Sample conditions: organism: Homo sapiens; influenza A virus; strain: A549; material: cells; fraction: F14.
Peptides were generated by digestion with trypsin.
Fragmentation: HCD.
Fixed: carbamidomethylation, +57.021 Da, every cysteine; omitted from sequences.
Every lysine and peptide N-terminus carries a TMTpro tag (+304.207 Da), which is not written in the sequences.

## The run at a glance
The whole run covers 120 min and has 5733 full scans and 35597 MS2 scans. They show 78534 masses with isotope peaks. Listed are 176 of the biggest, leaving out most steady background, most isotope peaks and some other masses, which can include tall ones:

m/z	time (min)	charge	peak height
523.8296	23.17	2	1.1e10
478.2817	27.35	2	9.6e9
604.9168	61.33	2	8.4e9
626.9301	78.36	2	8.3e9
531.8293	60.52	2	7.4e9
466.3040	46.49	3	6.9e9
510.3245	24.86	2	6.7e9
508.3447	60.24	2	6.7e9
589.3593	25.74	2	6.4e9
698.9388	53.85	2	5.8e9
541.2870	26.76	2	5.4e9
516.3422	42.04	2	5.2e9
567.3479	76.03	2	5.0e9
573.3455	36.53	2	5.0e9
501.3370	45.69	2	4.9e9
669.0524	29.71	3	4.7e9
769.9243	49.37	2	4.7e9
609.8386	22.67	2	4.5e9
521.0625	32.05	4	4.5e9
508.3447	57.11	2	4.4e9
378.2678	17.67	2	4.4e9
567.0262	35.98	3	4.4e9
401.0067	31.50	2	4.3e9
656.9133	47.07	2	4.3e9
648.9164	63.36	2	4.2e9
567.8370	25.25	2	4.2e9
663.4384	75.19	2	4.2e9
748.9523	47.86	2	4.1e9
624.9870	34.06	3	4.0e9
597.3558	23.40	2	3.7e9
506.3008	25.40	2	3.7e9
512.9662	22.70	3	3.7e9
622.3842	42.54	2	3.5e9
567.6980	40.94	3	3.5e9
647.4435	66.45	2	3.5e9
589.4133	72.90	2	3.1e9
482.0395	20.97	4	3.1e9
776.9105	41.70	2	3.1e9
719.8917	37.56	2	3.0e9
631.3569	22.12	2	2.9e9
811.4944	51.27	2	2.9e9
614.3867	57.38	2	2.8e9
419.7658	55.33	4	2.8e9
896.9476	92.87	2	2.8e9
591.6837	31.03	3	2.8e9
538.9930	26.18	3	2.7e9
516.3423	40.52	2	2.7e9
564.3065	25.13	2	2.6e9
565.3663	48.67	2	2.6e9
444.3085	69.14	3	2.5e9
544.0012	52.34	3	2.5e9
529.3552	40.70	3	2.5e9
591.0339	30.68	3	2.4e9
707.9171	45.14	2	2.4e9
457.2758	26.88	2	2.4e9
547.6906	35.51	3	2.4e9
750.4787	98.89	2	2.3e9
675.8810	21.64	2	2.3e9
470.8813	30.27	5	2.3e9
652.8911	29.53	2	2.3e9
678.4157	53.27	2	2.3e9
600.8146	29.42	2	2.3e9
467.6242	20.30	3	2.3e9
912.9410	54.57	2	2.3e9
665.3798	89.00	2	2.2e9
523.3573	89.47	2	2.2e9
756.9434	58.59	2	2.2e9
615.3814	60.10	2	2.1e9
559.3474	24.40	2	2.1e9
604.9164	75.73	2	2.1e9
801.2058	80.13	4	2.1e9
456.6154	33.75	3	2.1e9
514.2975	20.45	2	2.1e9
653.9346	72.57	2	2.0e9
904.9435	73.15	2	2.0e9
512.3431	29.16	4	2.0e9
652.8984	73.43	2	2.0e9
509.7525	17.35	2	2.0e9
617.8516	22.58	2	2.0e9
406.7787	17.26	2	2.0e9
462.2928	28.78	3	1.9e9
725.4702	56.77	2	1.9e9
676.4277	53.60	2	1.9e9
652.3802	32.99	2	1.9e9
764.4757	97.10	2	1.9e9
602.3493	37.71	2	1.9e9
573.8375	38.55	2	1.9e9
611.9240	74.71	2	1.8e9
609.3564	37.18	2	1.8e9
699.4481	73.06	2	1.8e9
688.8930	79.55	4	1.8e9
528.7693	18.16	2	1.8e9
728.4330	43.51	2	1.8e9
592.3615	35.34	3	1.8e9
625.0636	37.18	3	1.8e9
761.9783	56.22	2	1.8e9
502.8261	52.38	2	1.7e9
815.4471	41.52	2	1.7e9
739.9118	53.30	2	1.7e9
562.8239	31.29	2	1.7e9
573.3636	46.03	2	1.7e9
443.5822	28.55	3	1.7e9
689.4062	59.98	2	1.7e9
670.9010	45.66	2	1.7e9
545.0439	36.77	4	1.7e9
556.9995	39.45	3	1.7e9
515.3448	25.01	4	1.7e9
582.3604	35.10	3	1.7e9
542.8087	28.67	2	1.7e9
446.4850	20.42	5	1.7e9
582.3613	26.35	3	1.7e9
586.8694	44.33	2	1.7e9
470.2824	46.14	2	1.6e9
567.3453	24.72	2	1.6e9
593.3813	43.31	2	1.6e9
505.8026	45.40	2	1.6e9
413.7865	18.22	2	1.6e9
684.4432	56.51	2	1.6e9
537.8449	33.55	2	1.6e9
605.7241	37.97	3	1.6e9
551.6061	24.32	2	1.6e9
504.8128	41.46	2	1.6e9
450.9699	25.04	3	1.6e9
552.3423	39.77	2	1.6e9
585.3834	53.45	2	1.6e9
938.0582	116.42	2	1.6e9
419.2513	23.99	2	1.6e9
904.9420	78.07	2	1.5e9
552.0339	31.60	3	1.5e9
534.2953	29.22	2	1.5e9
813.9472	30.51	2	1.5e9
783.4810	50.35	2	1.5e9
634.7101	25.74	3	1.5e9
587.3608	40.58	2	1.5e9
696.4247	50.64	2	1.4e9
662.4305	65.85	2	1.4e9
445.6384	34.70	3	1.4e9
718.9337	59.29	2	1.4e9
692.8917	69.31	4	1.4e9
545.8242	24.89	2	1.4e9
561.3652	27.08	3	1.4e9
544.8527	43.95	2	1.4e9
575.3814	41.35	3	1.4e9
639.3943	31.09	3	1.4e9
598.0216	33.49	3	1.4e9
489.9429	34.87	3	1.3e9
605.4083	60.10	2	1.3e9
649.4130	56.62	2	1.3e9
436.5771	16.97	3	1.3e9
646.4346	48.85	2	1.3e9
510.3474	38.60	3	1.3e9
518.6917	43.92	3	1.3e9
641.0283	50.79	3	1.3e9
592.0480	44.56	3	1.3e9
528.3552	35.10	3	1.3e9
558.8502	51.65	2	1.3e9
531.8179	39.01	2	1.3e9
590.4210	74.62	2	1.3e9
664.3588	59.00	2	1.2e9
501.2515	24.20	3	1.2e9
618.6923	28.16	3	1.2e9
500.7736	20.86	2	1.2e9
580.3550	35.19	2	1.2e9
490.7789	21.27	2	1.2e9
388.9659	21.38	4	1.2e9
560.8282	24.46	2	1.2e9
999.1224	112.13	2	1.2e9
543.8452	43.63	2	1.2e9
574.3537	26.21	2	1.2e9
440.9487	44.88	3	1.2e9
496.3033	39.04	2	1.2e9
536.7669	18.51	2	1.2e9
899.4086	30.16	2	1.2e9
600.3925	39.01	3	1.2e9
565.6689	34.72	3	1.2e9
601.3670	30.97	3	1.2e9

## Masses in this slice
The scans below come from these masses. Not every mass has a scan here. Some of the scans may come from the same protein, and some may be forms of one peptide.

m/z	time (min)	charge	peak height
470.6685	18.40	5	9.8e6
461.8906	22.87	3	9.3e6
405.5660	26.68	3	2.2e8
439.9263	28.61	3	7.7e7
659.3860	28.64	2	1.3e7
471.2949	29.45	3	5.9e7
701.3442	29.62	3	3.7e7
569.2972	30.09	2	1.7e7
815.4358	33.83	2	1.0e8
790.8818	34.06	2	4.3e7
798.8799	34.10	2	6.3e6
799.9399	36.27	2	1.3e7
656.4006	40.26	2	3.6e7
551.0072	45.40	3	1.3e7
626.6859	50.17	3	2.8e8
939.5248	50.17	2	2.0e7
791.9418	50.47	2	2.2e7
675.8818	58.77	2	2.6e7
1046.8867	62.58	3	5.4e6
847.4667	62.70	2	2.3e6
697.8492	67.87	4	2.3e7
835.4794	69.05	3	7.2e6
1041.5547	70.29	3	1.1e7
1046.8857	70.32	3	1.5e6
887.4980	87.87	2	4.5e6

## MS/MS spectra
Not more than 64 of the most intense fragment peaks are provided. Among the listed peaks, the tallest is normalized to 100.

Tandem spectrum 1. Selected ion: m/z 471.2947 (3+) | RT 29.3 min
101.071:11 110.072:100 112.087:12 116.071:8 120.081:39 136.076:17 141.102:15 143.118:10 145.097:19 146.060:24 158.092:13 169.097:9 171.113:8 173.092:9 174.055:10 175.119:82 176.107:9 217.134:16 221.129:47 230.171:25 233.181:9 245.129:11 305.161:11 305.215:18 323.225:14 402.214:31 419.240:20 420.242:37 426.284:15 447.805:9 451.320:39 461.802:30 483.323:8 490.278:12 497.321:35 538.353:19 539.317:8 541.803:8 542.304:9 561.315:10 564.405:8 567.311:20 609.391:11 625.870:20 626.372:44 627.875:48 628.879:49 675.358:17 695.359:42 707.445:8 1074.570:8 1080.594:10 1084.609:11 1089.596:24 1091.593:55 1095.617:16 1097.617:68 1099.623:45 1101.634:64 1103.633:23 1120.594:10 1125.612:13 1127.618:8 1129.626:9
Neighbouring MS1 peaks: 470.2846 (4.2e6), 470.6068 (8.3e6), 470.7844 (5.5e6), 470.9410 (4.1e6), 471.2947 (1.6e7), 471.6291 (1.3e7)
Fragment assignments: 175.12 (y1+), 120.08 (immonium F), 497.32 (b4++), 402.21 (y3-NH3+), 461.80 (b3++), 419.24 (y3+), 305.22 (cleaved tag), 675.36 (y6+), 426.28 (b2++), 158.09 (y1-NH3+), 490.28 (y4+), 112.09 (immonium R-NH3), 305.16 (y2-NH3+), 561.32 (y5+)
Leading candidate: KNAAPFR 98%
Source protein: Guanine nucleotide-binding protein-like 3 (GNL3, Q9BVP2)

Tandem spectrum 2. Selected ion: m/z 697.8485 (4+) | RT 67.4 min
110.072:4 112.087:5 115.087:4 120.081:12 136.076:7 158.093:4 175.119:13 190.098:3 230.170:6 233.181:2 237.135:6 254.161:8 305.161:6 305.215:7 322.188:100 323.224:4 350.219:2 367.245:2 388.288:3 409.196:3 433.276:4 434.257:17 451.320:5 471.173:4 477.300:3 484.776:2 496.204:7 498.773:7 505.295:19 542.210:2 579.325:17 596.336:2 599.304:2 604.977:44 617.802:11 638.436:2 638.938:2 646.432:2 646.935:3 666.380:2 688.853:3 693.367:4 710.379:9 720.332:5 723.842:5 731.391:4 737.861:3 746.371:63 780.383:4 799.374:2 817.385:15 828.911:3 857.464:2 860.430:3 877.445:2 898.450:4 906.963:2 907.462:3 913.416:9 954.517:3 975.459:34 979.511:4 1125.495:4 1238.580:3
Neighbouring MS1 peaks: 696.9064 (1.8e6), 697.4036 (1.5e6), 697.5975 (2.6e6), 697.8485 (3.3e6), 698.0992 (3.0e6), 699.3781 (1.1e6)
Fragment assignments: 322.19 (y2+), 604.98 (y15+++), 975.46 (b6+), 505.30 (b2+), 579.33 (internal PRLPD), 434.26 (b1+), 817.39 (y7+), 175.12 (y1+), 120.08 (immonium F), 617.80 (y10++), 254.16 (internal PR), 496.20 (internal PPGED), 305.22 (cleaved tag), 305.16 (y2-NH3+), 723.84 (y12++), 720.33 (y6+), 112.09 (immonium R-NH3), 780.38 (y13++), 898.45 (y15-NH3++), 693.37 (internal PRLPDN), 158.09 (y1-NH3+), 731.39 (b4+), 471.17 (internal PEED), 409.20 (y7++), 907.46 (y15++ 13C), 860.43 (b5+), 477.30 (a2+), 799.37 (y7-H2O+), 906.96 (y15++), 367.25 (internal PRL)
Leading candidate: EAPEEDPRLPDNFRPPGEDFR with an M+1 precursor 99%
Source protein: RNA-binding protein 12B (RBM12B, Q8IXT5)

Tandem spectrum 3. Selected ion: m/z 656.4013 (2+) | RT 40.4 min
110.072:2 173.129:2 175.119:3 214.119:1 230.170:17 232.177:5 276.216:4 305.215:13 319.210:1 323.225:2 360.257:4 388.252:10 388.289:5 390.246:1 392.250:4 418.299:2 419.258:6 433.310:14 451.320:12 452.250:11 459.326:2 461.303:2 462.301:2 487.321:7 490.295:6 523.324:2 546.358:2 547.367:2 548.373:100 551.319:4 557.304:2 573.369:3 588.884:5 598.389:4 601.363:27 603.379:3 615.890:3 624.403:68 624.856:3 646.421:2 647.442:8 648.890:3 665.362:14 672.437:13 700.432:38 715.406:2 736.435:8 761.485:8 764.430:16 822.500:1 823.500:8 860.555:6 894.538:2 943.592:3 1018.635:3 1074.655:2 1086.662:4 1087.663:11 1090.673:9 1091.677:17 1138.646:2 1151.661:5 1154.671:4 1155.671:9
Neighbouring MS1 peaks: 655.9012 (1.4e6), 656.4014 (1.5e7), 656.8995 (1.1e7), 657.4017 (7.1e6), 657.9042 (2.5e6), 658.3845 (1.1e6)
Fragment assignments: 548.37 (y2+), 624.40 (p-CH4SO++), 700.43 (b5-CH4SO+), 601.36 (b4-CH4SO+), 764.43 (b5+), 665.36 (b4+), 433.31 (y1-H2O+), 305.22 (cleaved tag), 451.32 (y1+), 452.25 (b1+), 647.44 (y3+), 736.44 (a5+), 860.56 (y6+), 214.12 (internal AAA)
Leading candidate: M[+15.9949]AAAVPK 45%; or anything else 55%
Source protein: Keratinocyte-associated transmembrane protein 2 (KCT2, Q8NC54) (or a close relative), if the peptide is right

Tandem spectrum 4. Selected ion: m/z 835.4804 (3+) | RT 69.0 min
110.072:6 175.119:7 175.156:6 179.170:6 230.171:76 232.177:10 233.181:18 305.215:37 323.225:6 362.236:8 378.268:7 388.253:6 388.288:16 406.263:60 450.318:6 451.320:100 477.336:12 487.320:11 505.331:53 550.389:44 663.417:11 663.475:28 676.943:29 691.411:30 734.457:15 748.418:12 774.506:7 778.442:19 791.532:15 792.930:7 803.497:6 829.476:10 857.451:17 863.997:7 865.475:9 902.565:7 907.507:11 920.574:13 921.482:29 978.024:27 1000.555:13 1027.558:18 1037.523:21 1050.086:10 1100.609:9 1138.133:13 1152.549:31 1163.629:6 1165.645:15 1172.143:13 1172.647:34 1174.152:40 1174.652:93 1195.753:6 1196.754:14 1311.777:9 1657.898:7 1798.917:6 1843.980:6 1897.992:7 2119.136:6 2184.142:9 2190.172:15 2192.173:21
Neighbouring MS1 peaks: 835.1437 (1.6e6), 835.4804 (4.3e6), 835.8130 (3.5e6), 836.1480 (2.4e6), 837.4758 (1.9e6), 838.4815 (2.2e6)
Fragment assignments: 451.32 (y1+), 406.26 (b1+), 505.33 (b2+), 550.39 (y2+), 305.22 (cleaved tag), 1152.55 (b8+), 691.41 (b3+), 676.94 (y6++), 921.48 (b11++), 663.48 (y3+), 978.02 (b12++), 1037.52 (b7+), 778.44 (b4+), 1027.56 (b13++), 857.45 (b10++), 791.53 (y4+), 734.46 (y7++), 920.57 (y5+), 1000.56 (y12++), 477.34 (a2+), 907.51 (y11++), 663.42 (a3+), 487.32 (b2-H2O+), 829.48 (p-H2O+++), 1050.09 (y13++), 865.48 (b5+), 902.57 (y5-H2O+), 378.27 (a1+), 774.51 (y4-NH3+), 864.00 (y10++), 792.93 (b9++), 803.50 (internal KEQL)
Leading candidate: TVWSSGDDKEQLVK 99%
Source protein: Kunitz-type protease inhibitor 2 (SPINT2, O43291)

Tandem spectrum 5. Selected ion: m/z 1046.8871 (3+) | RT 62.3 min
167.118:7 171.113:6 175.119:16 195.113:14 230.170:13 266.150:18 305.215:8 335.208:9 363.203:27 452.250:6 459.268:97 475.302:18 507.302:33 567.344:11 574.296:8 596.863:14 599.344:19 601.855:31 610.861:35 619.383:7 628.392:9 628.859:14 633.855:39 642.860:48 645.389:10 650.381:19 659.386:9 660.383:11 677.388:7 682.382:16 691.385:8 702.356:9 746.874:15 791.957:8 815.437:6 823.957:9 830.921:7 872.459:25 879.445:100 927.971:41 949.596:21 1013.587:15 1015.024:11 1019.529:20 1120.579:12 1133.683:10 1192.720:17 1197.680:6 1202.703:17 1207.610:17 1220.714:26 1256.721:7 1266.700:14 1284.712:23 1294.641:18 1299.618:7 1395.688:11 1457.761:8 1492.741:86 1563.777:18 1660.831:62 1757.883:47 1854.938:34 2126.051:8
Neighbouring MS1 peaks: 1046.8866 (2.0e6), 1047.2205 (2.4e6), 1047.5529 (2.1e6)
Fragment assignments: 879.45 (y17++), 459.27 (y4+), 1492.74 (y14+), 1660.83 (y16+), 642.86 (b6++), 1757.88 (y17+), 927.97 (y18++), 633.86 (b6-H2O++), 1854.94 (y18+), 507.30 (b3++), 363.20 (internal PPPA), 1220.71 (b6-CH4SO+), 872.46 (y8+), 1284.71 (b6+), 949.60 (b3-CH4SO+), 1019.53 (y9+), 599.34 (b5++), 1563.78 (y15+), 1294.64 (y12+), 266.15 (internal PPA), 1207.61 (y11+), 682.38 (b7-H2O++), 175.12 (y1+), 746.87 (y14++), 1013.59 (b3+), 195.11 (internal PP), 1266.70 (b6-H2O+), 1120.58 (y10+), 1395.69 (y13+), 1133.68 (b5-CH4SO+), 702.36 (y6+), 823.96 (b10++), 305.22 (cleaved tag), 2126.05 (y21+), 574.30 (y5+), 691.39 (b7++), 167.12 (internal PP-CO), 1256.72 (a6+), 830.92 (y16++), 452.25 (b1+), 1197.68 (b5+), 171.11 (internal GL), 815.44 (y7+)
Leading candidate: M[+15.9949]KEPSSPPPAPTSSTFGLQDGNLR 99%
Source protein: MICOS complex subunit MIC25 (CHCHD6, Q9BRQ6)

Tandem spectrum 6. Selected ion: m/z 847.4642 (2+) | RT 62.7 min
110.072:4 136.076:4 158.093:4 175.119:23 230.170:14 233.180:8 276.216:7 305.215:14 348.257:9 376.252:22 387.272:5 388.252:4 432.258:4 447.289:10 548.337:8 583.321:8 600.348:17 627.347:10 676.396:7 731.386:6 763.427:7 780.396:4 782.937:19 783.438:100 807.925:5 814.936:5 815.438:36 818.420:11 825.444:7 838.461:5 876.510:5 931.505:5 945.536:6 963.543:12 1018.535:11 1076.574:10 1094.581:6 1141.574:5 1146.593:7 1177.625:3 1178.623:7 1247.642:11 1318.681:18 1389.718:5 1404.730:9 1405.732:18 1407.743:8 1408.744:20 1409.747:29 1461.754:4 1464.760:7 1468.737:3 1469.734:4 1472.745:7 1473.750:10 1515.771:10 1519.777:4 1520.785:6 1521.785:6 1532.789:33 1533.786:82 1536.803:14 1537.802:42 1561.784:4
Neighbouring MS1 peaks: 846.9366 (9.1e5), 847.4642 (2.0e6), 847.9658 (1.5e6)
Fragment assignments: 175.12 (y1+), 376.25 (b1+), 1318.68 (y13+), 600.35 (y6+), 305.22 (cleaved tag), 963.54 (b7+), 818.42 (y8+), 1018.54 (y10+), 1247.64 (y12+), 447.29 (b2+), 1076.57 (b8-H2O+), 348.26 (a1+), 548.34 (b3+), 583.32 (y6-NH3+), 676.40 (b4+), 1146.59 (y11+), 763.43 (b5+), 1094.58 (b8+), 945.54 (b7-H2O+), 731.39 (y7+), 838.46 (p-H2O++), 876.51 (b6+), 931.51 (y9+), 432.26 (y4+), 158.09 (y1-NH3+)
Leading candidate: AATQSLSMPASLGR 99%
Source protein: Matrin-3 (MATR3, P43243)

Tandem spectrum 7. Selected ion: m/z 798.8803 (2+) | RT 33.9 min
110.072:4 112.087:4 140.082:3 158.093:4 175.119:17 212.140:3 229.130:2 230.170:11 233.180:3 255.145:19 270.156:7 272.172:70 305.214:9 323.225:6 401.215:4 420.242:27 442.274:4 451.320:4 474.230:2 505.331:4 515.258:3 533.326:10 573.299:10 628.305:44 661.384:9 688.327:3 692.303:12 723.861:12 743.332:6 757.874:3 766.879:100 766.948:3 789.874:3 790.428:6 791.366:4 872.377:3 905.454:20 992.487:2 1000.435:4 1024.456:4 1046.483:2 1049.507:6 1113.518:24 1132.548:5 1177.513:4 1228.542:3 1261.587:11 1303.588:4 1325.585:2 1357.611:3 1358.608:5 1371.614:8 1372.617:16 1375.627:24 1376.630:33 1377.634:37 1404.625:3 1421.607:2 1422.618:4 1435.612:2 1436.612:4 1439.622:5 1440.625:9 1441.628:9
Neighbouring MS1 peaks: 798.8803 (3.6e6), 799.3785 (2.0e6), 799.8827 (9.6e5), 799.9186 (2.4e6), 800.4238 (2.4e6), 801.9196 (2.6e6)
Fragment assignments: 766.88 (p-CH4SO++), 272.17 (y2+), 628.31 (y6-CH4SO+), 420.24 (b1+), 1113.52 (y10-CH4SO+), 905.45 (b5+), 255.15 (y2-NH3+), 175.12 (y1+), 692.30 (y6+), 1261.59 (b9-CH4SO+), 533.33 (b2+), 661.38 (b3+), 305.21 (cleaved tag), 743.33 (y7-CH4SO+), 790.43 (b4+), 1049.51 (b7+), 1132.55 (b8-CH4SO+), 1000.44 (y9-CH4SO+), 1177.51 (y10+), 401.22 (y3+), 505.33 (a2+), 158.09 (y1-NH3+), 112.09 (immonium R-NH3), 872.38 (y8-CH4SO+), 789.87 (p-H2O++), 1404.63 (b10-H2O+), 992.49 (b6+), 1325.59 (b9+)
Leading candidate: DIQEDSGM[+15.9949]EPR 99%
Source protein: CAAX prenyl protease 1 homolog (ZMPSTE24, O75844)

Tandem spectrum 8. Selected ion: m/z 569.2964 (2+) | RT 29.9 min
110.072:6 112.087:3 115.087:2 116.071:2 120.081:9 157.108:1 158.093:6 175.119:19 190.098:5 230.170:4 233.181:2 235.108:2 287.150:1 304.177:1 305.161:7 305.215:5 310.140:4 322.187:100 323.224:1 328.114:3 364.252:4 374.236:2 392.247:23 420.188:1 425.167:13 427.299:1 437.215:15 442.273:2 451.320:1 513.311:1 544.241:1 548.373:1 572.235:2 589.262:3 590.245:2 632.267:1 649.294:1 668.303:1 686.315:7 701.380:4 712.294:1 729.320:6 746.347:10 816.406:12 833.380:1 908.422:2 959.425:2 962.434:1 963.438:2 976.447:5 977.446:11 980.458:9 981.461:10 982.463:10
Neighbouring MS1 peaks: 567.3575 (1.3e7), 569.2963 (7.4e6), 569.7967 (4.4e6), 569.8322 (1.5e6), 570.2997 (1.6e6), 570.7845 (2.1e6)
Fragment assignments: 322.19 (y2+), 392.25 (b1+), 175.12 (y1+), 437.22 (y3+), 425.17 (internal PPDD), 816.41 (b5+), 746.35 (y6+), 120.08 (immonium F), 305.16 (y2-NH3+), 729.32 (y6-NH3+), 158.09 (y1-NH3+), 305.22 (cleaved tag), 364.25 (a1+), 701.38 (b4+), 310.14 (internal PPD), 328.11 (internal PDD), 112.09 (immonium R-NH3), 572.24 (internal PPDDF), 632.27 (y5-NH3+), 649.29 (y5+), 304.18 (y2-H2O+), 420.19 (y3-NH3+), 157.11 (y1-H2O+)
Leading candidate: SPPDDFR 99%
Source protein: RNA-binding protein 12B (RBM12B, Q8IXT5)

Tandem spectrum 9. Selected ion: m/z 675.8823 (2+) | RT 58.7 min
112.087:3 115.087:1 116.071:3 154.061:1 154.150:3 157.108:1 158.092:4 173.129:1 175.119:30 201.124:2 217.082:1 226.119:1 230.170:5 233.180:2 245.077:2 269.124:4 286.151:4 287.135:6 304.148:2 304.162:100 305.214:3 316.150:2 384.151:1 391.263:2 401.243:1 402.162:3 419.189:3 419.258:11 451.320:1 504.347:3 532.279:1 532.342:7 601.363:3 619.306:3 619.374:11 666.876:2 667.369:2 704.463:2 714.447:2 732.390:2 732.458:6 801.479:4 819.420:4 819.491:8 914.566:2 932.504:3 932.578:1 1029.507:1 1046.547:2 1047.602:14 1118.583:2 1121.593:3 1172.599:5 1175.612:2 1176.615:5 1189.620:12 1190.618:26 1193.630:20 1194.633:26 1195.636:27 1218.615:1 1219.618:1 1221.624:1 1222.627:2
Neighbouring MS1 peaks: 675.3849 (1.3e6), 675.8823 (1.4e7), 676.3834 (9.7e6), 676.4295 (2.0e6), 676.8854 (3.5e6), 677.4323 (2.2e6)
Fragment assignments: 304.16 (y2+), 175.12 (y1+), 1047.60 (b7+), 419.26 (b1+), 619.37 (b3+), 819.49 (b5+), 532.34 (b2+), 732.46 (b4+), 287.14 (y2-NH3+), 801.48 (b5-H2O+), 819.42 (y7+), 286.15 (y2-H2O+), 158.09 (y1-NH3+), 402.16 (y3-NH3+), 932.50 (y8+), 112.09 (immonium R-NH3), 305.21 (cleaved tag), 601.36 (b3-H2O+), 619.31 (y5+), 419.19 (y3+), 504.35 (a2+), 666.88 (p-H2O++), 732.39 (y6+), 201.12 (internal LS), 245.08 (internal DE), 667.37 (p-NH3++), 714.45 (b4-H2O+), 704.46 (a4+), 914.57 (b6-H2O+), 316.15 (internal SID), 391.26 (a1+), 401.24 (internal LSLS), 173.13 (internal LS-CO), 532.28 (y4+), 157.11 (y1-H2O+), 932.58 (b6+), 217.08 (internal DE-CO)
Leading candidate: NLSLSIDER 99%
Source protein: RNA-binding protein 12B (RBM12B, Q8IXT5)

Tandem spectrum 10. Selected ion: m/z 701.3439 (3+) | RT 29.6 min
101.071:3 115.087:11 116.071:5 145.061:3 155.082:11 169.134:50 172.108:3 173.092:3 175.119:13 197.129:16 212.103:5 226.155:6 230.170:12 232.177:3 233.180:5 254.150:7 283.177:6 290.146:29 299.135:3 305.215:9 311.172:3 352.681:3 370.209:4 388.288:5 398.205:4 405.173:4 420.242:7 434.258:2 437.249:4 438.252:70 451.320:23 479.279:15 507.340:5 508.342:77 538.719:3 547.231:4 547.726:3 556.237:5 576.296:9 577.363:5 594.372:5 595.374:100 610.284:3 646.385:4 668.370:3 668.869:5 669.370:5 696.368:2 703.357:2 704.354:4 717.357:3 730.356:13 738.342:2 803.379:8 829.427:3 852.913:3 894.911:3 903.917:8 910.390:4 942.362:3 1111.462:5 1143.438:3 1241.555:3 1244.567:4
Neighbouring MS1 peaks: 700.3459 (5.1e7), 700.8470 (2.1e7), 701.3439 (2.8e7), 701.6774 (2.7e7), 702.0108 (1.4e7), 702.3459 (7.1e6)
Fragment assignments: no ion series assigned
Leading candidate: none found

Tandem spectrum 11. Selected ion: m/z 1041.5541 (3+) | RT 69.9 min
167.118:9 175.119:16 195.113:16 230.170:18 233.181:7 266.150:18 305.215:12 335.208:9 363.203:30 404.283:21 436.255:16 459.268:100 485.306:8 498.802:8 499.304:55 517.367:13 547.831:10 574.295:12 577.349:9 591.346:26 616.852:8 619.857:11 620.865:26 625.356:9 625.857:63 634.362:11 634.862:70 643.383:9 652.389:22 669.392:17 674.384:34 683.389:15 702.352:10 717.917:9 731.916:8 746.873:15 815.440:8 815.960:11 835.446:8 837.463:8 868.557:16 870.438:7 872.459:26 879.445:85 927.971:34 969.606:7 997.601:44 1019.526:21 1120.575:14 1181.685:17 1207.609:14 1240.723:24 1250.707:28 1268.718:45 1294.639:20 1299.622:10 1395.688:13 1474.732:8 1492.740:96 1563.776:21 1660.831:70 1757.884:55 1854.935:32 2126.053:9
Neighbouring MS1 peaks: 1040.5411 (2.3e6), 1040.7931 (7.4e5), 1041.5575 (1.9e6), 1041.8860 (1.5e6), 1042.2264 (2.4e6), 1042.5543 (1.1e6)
Compared with scan 5, the neutral mass is about 16.00 Da lighter. The peaks in common include that scan's y14++, y15+, y16+, y17+, y17++, y18+, y18++ and y21+. Shifted by that mass, divided by the ion's charge: that scan's b1+ to 436.26, b3+ to 997.60, b3++ to 499.30, b5+ to 1181.69, b5++ to 591.35.
Fragment assignments: 459.27 (y4+), 1492.74 (y14+), 879.45 (y17++), 634.86 (b6++), 1660.83 (y16+), 625.86 (b6-H2O++), 499.30 (b3++), 1757.88 (y17+), 1268.72 (b6+), 997.60 (b3+), 674.38 (b7-H2O++), 927.97 (y18++), 1854.94 (y18+), 363.20 (internal PPPA), 1250.71 (b6-H2O+), 872.46 (y8+), 591.35 (b5++), 1240.72 (a6+), 1563.78 (y15+), 1019.53 (y9+), 1294.64 (y12+), 266.15 (internal PPA), 1181.69 (b5+), 436.26 (b1+), 868.56 (b2+), 195.11 (internal PP), 175.12 (y1+), 746.87 (y14++), 683.39 (b7++), 1207.61 (y11+), 1120.58 (y10+), 1395.69 (y13+), 574.30 (y5+), 305.22 (cleaved tag), 815.96 (b10++), 702.35 (y6+), 547.83 (b4++), 167.12 (internal PP-CO), 2126.05 (y21+), 731.92 (b8++), 1474.73 (y14-H2O+), 815.44 (y7+), 870.44 (y17-H2O++), 969.61 (a3+)
Leading candidate: MKEPSSPPPAPTSSTFGLQDGNLR 99%
Source protein: MICOS complex subunit MIC25 (CHCHD6, Q9BRQ6)

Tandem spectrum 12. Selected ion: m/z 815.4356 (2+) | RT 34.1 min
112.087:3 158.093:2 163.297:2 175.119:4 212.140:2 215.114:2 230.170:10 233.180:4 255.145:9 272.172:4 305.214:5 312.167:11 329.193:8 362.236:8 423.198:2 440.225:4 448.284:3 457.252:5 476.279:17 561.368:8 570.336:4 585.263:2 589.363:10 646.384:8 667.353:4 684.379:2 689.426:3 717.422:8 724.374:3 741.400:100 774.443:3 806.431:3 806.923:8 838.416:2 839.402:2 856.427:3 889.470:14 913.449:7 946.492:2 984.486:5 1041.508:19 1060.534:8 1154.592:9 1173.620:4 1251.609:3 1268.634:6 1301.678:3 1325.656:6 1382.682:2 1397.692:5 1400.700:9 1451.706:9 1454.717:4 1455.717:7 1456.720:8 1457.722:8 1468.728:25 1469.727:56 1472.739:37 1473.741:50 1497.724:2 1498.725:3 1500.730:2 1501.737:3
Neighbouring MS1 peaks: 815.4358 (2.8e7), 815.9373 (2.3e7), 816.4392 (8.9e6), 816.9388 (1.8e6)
Fragment assignments: 741.40 (y7+), 1041.51 (y11+), 476.28 (b2+), 889.47 (b7+), 312.17 (y3-NH3+), 589.36 (b3+), 1154.59 (y12+), 255.15 (y2-NH3+), 362.24 (b1+), 1060.53 (b9+), 806.92 (p-NH3++), 717.42 (b5+), 329.19 (y3+), 646.38 (b4+), 561.37 (a3+), 913.45 (y9+), 1268.63 (y13+), 984.49 (y10+), 457.25 (y4+), 305.21 (cleaved tag), 272.17 (y2+), 667.35 (y6-NH3+), 570.34 (y5+), 175.12 (y1+), 440.23 (y4-NH3+), 1173.62 (b10+), 806.43 (p-H2O++), 448.28 (a2+), 856.43 (y8+), 1251.61 (y13-NH3+), 724.37 (y7-NH3+), 1301.68 (b11+), 774.44 (b6+), 689.43 (a5+), 112.09 (immonium R-NH3), 839.40 (y8-NH3+), 946.49 (b8+), 158.09 (y1-NH3+), 684.38 (y6+)
Leading candidate: GNLGAGN[+0.9840]GNLQGPR 99%
Source protein: Matrin-3 (MATR3, P43243)

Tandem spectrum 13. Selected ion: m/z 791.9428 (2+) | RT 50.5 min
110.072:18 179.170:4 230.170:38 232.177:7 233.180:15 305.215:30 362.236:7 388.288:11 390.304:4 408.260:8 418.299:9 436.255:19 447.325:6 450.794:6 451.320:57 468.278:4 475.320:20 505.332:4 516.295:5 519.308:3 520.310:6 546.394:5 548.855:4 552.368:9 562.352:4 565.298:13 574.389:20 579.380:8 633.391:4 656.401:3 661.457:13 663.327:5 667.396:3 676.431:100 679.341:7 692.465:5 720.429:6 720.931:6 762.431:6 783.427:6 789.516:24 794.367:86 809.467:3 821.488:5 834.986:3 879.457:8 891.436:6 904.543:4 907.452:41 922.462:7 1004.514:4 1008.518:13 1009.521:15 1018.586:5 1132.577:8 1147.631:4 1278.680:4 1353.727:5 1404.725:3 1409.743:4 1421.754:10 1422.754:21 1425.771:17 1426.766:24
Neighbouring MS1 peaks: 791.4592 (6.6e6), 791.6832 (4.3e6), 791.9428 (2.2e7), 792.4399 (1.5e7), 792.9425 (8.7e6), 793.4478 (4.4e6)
Fragment assignments: 676.43 (y3+), 794.37 (b4+), 451.32 (y1+), 907.45 (b5+), 305.22 (cleaved tag), 789.52 (y4+), 436.26 (b1+), 565.30 (b2+), 879.46 (a5+), 408.26 (a1+), 579.38 (y2+), 679.34 (b3+), 783.43 (p-NH3++), 1018.59 (y6+), 1147.63 (y7+), 904.54 (y5+), 1004.51 (b6+), 562.35 (y2-NH3+)
Leading candidate: MENDLPQK 99%
Source protein: Lymphocyte function-associated antigen 3 (CD58, P19256)
Probable co-eluting peptide: LSQECPIK, 2+, precursor 791.96. Ions: 505.33 (b2+), 633.39 (b3+), 661.46 (y3+), 762.43 (b4+), 821.49 (y4+), 922.46 (b5+)

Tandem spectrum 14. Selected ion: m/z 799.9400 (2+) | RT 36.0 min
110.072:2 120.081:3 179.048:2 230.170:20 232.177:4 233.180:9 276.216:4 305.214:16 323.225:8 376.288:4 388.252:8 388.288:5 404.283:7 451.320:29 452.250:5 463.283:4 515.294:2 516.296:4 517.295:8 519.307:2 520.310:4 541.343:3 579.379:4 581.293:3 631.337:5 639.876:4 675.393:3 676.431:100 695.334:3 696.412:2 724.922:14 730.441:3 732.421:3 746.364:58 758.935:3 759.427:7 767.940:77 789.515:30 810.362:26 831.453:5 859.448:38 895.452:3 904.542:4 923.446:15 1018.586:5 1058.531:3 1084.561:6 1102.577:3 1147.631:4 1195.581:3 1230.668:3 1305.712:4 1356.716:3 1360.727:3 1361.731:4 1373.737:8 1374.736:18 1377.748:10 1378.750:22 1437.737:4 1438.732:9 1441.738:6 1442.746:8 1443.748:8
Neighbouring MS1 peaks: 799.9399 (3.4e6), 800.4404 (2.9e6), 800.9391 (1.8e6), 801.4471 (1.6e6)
Relative to scan 13, the neutral mass is about 15.99 Da heavier. Recurring here: scan 13's y1+, y2+, y3+, y4+, y5+, y6+ and y7+. Moved by the same mass: scan 13's b1+ to 452.25, b2+ to 581.29, b3+ to 695.33, b4+ to 810.36, b5+ to 923.45.
Fragment assignments: 676.43 (y3+), 767.94 (p-CH4SO++), 746.36 (b4-CH4SO+), 859.45 (b5-CH4SO+), 789.52 (y4+), 451.32 (y1+), 810.36 (b4+), 305.21 (cleaved tag), 923.45 (b5+), 517.30 (b2-CH4SO+), 1084.56 (b7-CH4SO+), 452.25 (b1+), 631.34 (b3-CH4SO+), 1018.59 (y6+), 579.38 (y2+), 904.54 (y5+), 1147.63 (y7+), 895.45 (a5+), 581.29 (b2+), 695.33 (b3+)
Leading candidate: M[+15.9949]ENDLPQK 99%
Source protein: Lymphocyte function-associated antigen 3 (CD58, P19256)

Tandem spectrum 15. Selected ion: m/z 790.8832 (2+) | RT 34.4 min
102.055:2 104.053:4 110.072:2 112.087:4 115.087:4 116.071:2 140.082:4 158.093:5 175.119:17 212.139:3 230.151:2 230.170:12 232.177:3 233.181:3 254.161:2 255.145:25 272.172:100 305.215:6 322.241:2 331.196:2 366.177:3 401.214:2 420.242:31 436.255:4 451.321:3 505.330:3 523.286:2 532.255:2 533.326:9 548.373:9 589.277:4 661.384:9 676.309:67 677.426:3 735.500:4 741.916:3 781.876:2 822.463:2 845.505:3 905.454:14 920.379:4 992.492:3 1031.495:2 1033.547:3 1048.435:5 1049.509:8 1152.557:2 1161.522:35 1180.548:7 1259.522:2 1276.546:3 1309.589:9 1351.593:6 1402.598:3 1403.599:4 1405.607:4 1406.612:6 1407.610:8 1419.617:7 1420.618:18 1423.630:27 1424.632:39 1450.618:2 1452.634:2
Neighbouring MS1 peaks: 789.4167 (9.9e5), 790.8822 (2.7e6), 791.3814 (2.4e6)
Compared with scan 7, the neutral mass is about 15.99 Da lighter. The peaks in common include scan 7's b2+, b3+, b5+, b6+, b7+, y1+, y2+ and y3+. Moved by the same mass: that scan's b9+ to 1309.59, y6+ to 676.31, y10+ to 1161.52.
Fragment assignments: 272.17 (y2+), 676.31 (y6+), 1161.52 (y10+), 420.24 (b1+), 255.15 (y2-NH3+), 175.12 (y1+), 905.45 (b5+), 661.38 (b3+), 1309.59 (b9+), 533.33 (b2+), 1049.51 (b7+), 1180.55 (b8+), 305.22 (cleaved tag), 158.09 (y1-NH3+), 1048.44 (y9+), 589.28 (y5+), 112.09 (immonium R-NH3), 104.05 (immonium M), 920.38 (y8+), 505.33 (a2+), 992.49 (b6+), 254.16 (y2-H2O+), 781.88 (p-H2O++), 102.06 (immonium E), 1031.50 (b7-H2O+), 401.21 (y3+), 532.26 (y4+), 1152.56 (a8+)
Leading candidate: DIQEDSGMEPR 99%
Source protein: CAAX prenyl protease 1 homolog (ZMPSTE24, O75844)

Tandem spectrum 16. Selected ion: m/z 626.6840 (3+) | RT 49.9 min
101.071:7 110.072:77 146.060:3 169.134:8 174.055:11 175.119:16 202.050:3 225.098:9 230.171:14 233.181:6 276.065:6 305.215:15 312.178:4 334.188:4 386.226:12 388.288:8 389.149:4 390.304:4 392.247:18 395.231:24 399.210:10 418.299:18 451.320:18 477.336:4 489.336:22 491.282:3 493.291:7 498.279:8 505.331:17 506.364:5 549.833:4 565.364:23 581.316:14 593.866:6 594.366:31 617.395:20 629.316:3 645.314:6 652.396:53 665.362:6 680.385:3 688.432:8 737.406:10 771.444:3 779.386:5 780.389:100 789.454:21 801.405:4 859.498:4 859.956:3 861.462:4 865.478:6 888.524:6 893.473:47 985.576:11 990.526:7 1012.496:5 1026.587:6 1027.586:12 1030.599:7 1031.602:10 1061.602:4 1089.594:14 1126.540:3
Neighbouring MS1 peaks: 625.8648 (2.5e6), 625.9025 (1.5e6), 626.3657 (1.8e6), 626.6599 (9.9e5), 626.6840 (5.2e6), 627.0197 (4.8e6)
Fragment assignments: 780.39 (b4+), 110.07 (immonium H), 652.40 (y3+), 893.47 (b5+), 395.23 (y4++), 565.36 (y2+), 789.45 (y4+), 392.25 (b1+), 451.32 (y1+), 505.33 (b2+), 305.22 (cleaved tag), 1089.59 (b7+), 386.23 (y4-H2O++), 985.58 (y6+), 225.10 (internal HS), 990.53 (b6+), 493.29 (y6++), 865.48 (a5+), 276.07 (internal CD), 665.36 (b3+), 888.52 (y5+), 1061.60 (a7+), 334.19 (internal PVH), 389.15 (internal ICD), 477.34 (a2+), 549.83 (y7++), 771.44 (y4-H2O+)
Leading candidate: SICDLPVHSNK 99%
Source protein: Matrin-3 (MATR3, P43243)

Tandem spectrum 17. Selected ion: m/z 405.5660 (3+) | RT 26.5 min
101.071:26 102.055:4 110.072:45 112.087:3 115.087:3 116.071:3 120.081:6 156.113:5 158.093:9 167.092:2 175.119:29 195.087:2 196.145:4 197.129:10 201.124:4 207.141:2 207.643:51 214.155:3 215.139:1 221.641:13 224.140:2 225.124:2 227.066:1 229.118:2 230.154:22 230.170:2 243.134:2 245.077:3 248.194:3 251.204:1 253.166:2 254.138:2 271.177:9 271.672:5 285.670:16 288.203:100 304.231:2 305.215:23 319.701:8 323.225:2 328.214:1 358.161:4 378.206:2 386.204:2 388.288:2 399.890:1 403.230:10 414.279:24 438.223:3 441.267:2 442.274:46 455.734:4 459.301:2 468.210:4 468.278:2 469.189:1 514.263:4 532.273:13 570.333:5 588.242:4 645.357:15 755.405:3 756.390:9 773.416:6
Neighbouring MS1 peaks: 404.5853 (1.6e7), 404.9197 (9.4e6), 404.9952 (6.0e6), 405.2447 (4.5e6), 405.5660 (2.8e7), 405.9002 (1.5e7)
Fragment assignments: 288.20 (y2+), 442.27 (b1+), 110.07 (immonium H), 175.12 (y1+), 101.07 (immonium Q), 414.28 (a1+), 305.22 (cleaved tag), 285.67 (b2++), 645.36 (y5+), 221.64 (b1++), 532.27 (y4+), 403.23 (y3+), 271.18 (y2-NH3+), 158.09 (y1-NH3+), 756.39 (y6-NH3+), 773.42 (y6+), 570.33 (b2+), 358.16 (internal LED), 514.26 (y4-H2O+), 102.06 (immonium E), 455.73 (b5-NH3++), 201.12 (internal DL-CO), 112.09 (immonium R-NH3), 245.08 (internal ED), 755.41 (y6-H2O+), 378.21 (y6-H2O++), 225.12 (internal LE-H2O), 386.20 (y3-NH3+), 229.12 (internal DL), 243.13 (internal LE), 215.14 (internal LE-CO), 227.07 (internal ED-H2O), 399.89 (p-NH3+++)
Leading candidate: HQLEDLR 99%
Source protein: RNA-binding protein 12B (RBM12B, Q8IXT5)

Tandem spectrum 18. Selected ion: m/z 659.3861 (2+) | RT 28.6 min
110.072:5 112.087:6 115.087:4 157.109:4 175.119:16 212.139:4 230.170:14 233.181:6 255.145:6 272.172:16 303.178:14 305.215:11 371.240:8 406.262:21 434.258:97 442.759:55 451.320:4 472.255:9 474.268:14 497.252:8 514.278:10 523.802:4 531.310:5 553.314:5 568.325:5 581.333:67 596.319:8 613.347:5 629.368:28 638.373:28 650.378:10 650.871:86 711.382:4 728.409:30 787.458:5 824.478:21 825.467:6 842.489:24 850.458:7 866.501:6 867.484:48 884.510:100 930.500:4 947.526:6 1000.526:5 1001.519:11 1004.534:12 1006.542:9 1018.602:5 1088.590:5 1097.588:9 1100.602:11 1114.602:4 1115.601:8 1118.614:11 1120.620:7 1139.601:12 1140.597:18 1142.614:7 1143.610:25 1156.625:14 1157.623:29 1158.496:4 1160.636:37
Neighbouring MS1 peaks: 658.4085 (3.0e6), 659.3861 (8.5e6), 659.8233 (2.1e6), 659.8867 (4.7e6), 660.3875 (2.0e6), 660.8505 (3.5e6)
Fragment assignments: 884.51 (y7+), 434.26 (b1+), 650.87 (p-NH3++), 442.76 (y7++), 867.48 (y7-NH3+), 406.26 (a1+), 175.12 (y1+), 272.17 (y2+), 474.27 (b5++), 305.22 (cleaved tag), 650.38 (p-H2O++), 514.28 (internal PPYR), 371.24 (y3+), 255.15 (y2-NH3+), 112.09 (immonium R-NH3), 947.53 (b5+), 531.31 (b2+), 787.46 (y6+), 613.35 (internal PPYRV), 930.50 (b5-NH3+), 157.11 (y1-H2O+), 523.80 (b6++)
Leading candidate: EPPYRVPR 98%
Source protein: Matrin-3 (MATR3, P43243)

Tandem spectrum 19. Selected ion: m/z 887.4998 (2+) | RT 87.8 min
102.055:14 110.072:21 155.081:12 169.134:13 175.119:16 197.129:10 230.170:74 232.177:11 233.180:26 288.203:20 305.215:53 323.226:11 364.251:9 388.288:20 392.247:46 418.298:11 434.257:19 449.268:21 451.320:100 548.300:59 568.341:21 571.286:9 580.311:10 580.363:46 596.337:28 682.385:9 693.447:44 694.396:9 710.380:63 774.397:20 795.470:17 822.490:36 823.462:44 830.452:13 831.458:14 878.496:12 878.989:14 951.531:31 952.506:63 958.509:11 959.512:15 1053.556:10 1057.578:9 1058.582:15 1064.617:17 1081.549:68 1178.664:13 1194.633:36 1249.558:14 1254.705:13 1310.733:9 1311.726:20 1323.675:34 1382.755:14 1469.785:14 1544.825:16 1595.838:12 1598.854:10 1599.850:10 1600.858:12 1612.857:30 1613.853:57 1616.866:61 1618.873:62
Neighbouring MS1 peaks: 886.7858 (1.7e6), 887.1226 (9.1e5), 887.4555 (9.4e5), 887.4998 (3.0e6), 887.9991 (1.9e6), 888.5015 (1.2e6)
Fragment assignments: 451.32 (y1+), 1081.55 (b7+), 710.38 (b4+), 952.51 (b6+), 305.22 (cleaved tag), 580.36 (y2+), 392.25 (b1+), 823.46 (b5+), 693.45 (y3+), 822.49 (y4+), 1194.63 (b8+), 1323.68 (b9+), 951.53 (y5+), 596.34 (b3+), 449.27 (b2+), 568.34 (a3+), 795.47 (a5+), 1064.62 (y6+), 878.99 (p-NH3++), 1382.76 (y9+), 102.06 (immonium E), 1178.66 (y7+), 878.50 (p-H2O++), 1053.56 (a7+), 682.39 (a4+), 364.25 (a1+)
Leading candidate: SGFNLEELEK 99%
Source protein: Guanine nucleotide-binding protein-like 3 (GNL3, Q9BVP2)

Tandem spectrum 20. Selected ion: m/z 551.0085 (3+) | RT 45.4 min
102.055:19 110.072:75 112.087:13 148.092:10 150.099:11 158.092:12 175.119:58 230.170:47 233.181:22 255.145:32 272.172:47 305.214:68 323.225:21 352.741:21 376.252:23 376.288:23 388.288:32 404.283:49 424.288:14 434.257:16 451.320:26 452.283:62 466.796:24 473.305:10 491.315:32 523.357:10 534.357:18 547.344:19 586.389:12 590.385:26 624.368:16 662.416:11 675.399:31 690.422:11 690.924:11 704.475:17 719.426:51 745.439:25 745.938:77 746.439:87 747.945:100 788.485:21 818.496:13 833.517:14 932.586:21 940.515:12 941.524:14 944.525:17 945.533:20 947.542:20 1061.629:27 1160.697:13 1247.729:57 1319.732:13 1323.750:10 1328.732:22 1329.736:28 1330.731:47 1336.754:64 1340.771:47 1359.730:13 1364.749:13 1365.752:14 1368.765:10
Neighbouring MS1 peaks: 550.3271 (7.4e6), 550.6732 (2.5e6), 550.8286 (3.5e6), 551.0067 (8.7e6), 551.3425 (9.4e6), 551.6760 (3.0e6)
Fragment assignments: 305.21 (cleaved tag), 175.12 (y1+), 1247.73 (y8+), 719.43 (b4+), 404.28 (b1+), 272.17 (y2+), 491.32 (b2+), 255.15 (y2-NH3+), 1061.63 (y6+), 590.39 (b3+), 466.80 (y5++), 376.29 (a1+), 932.59 (y5+), 352.74 (y3++), 947.54 (b6+), 102.06 (immonium E), 704.48 (y3+), 624.37 (y8++), 833.52 (y4+), 112.09 (immonium R-NH3), 818.50 (b5+), 1160.70 (y7+), 158.09 (y1-NH3+), 690.92 (b7++ 13C), 690.42 (b7++), 473.31 (b2-H2O+)
Leading candidate: VSVEVEKPR 99%
Source protein: Ketohexokinase (KHK, P50053)

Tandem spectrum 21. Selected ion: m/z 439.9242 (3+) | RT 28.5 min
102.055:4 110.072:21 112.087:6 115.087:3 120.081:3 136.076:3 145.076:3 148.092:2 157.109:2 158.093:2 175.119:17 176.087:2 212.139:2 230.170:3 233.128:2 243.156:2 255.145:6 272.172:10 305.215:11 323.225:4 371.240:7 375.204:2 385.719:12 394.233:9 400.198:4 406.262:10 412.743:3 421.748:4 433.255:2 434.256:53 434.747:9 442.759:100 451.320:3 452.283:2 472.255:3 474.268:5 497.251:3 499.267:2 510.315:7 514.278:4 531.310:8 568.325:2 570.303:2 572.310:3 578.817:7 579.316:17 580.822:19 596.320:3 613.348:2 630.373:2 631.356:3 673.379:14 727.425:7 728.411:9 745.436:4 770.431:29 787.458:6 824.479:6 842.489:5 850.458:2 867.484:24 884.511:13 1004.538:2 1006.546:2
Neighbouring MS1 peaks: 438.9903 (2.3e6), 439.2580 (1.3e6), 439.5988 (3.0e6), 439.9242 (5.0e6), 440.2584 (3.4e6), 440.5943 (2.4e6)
Same neutral mass as scan 18, at another charge and at about the same time. Recurring here: scan 18's b2+, b5++, y1+, y2+, y3+, y6+, y7+ and y7++.
Fragment assignments: 442.76 (y7++), 434.26 (b1+), 770.43 (y6-NH3+), 867.48 (y7-NH3+), 175.12 (y1+), 673.38 (y5-NH3+), 884.51 (y7+), 385.72 (y6-NH3++), 305.22 (cleaved tag), 272.17 (y2+), 406.26 (a1+), 394.23 (y6++), 531.31 (b2+), 510.32 (y4-NH3+), 371.24 (y3+), 112.09 (immonium R-NH3), 255.15 (y2-NH3+), 787.46 (y6+), 474.27 (b5++), 514.28 (internal PPYR), 102.06 (immonium E), 136.08 (immonium Y), 157.11 (y1-H2O+), 613.35 (internal PPYRV), 158.09 (y1-NH3+)
Leading candidate: EPPYRVPR 99%
Source protein: Matrin-3 (MATR3, P43243)

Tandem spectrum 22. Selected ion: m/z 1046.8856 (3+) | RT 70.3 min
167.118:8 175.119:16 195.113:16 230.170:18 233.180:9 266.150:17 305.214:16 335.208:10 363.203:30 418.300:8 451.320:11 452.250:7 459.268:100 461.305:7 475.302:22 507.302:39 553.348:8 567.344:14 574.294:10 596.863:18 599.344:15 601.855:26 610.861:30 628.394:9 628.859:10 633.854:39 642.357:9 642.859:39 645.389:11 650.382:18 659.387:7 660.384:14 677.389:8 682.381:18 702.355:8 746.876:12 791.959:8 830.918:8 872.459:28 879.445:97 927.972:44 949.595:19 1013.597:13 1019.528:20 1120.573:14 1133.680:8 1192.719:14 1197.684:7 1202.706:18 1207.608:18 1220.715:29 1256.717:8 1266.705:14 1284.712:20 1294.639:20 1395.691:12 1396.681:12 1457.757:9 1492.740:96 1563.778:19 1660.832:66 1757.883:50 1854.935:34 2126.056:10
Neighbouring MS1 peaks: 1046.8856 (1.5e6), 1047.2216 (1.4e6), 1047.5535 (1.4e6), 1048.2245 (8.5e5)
Same precursor as scan 5, but 8 min later. Shared peaks include that scan's y15+, y16+, y16++, y17+, y17++, y18+, y18++ and y21+.
Fragment assignments: 459.27 (y4+), 879.45 (y17++), 1492.74 (y14+), 1660.83 (y16+), 1757.88 (y17+), 927.97 (y18++), 642.86 (b6++), 633.85 (b6-H2O++), 507.30 (b3++), 1854.94 (y18+), 363.20 (internal PPPA), 1220.72 (b6-CH4SO+), 872.46 (y8+), 1019.53 (y9+), 1294.64 (y12+), 1284.71 (b6+), 1563.78 (y15+), 949.60 (b3-CH4SO+), 1207.61 (y11+), 682.38 (b7-H2O++), 266.15 (internal PPA), 305.21 (cleaved tag), 175.12 (y1+), 195.11 (internal PP), 599.34 (b5++), 1120.57 (y10+), 1266.71 (b6-H2O+), 1013.60 (b3+), 746.88 (y14++), 1395.69 (y13+), 574.29 (y5+), 2126.06 (y21+), 167.12 (internal PP-CO), 702.36 (y6+), 1256.72 (a6+), 1133.68 (b5-CH4SO+), 830.92 (y16++), 1197.68 (b5+), 452.25 (b1+)
Leading candidate: M[+15.9949]KEPSSPPPAPTSSTFGLQDGNLR 99%
Source protein: MICOS complex subunit MIC25 (CHCHD6, Q9BRQ6)

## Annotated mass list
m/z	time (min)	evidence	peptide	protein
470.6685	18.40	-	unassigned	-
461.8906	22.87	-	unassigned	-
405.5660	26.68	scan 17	HQLEDLR	RBM12B
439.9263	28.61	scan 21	EPPYRVPR	MATR3
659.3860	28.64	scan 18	EPPYRVPR	MATR3
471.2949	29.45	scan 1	KNAAPFR	GNL3
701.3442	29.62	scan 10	unassigned	-
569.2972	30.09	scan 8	SPPDDFR	RBM12B
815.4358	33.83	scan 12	GNLGAGN[+0.9840]GNLQGPR	MATR3
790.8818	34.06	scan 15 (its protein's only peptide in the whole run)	DIQEDSGMEPR	ZMPSTE24 (rests on one peptide)
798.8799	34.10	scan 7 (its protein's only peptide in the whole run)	DIQEDSGM[+15.9949]EPR	ZMPSTE24 (rests on one peptide)
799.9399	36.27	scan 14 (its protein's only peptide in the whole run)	M[+15.9949]ENDLPQK	CD58 (rests on one peptide)
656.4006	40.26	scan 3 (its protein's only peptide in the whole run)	M[+15.9949]AAAVPK (only a guess)	KCT2 (or a close relative), if the peptide is right (rests on one peptide)
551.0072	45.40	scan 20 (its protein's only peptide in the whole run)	VSVEVEKPR	KHK (rests on one peptide)
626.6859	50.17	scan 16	SICDLPVHSNK	MATR3
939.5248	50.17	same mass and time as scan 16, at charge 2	SICDLPVHSNK	MATR3
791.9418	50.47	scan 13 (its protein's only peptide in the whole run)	MENDLPQK	CD58 (rests on one peptide)
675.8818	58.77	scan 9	NLSLSIDER	RBM12B
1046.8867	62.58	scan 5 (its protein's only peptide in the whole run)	M[+15.9949]KEPSSPPPAPTSSTFGLQDGNLR	CHCHD6 (rests on one peptide)
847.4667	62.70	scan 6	AATQSLSMPASLGR	MATR3
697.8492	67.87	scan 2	EAPEEDPRLPDNFRPPGEDFR with an M+1 precursor	RBM12B
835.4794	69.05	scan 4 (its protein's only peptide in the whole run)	TVWSSGDDKEQLVK	SPINT2 (rests on one peptide)
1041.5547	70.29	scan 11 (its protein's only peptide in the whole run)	MKEPSSPPPAPTSSTFGLQDGNLR	CHCHD6 (rests on one peptide)
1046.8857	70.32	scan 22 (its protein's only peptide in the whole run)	M[+15.9949]KEPSSPPPAPTSSTFGLQDGNLR	CHCHD6 (rests on one peptide)
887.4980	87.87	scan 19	SGFNLEELEK	GNL3

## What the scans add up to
- Scans 1 and 19: 2 peptides of Guanine nucleotide-binding protein-like 3 (GNL3, Q9BVP2). These scans cover residues 224-230 and 425-434 of its 549 residues.
- Scans 2, 8, 9 and 17: 4 peptides of RNA-binding protein 12B (RBM12B, Q8IXT5). These scans cover residues 290-298, 529-535 and 853-880 of its 1001 residues.
- Scans 6, 12, 16, 18 and 21: 4 peptides of Matrin-3 (MATR3, P43243). These scans cover residues 31-44, 168-175, 294-304 and 374-387 of its 847 residues.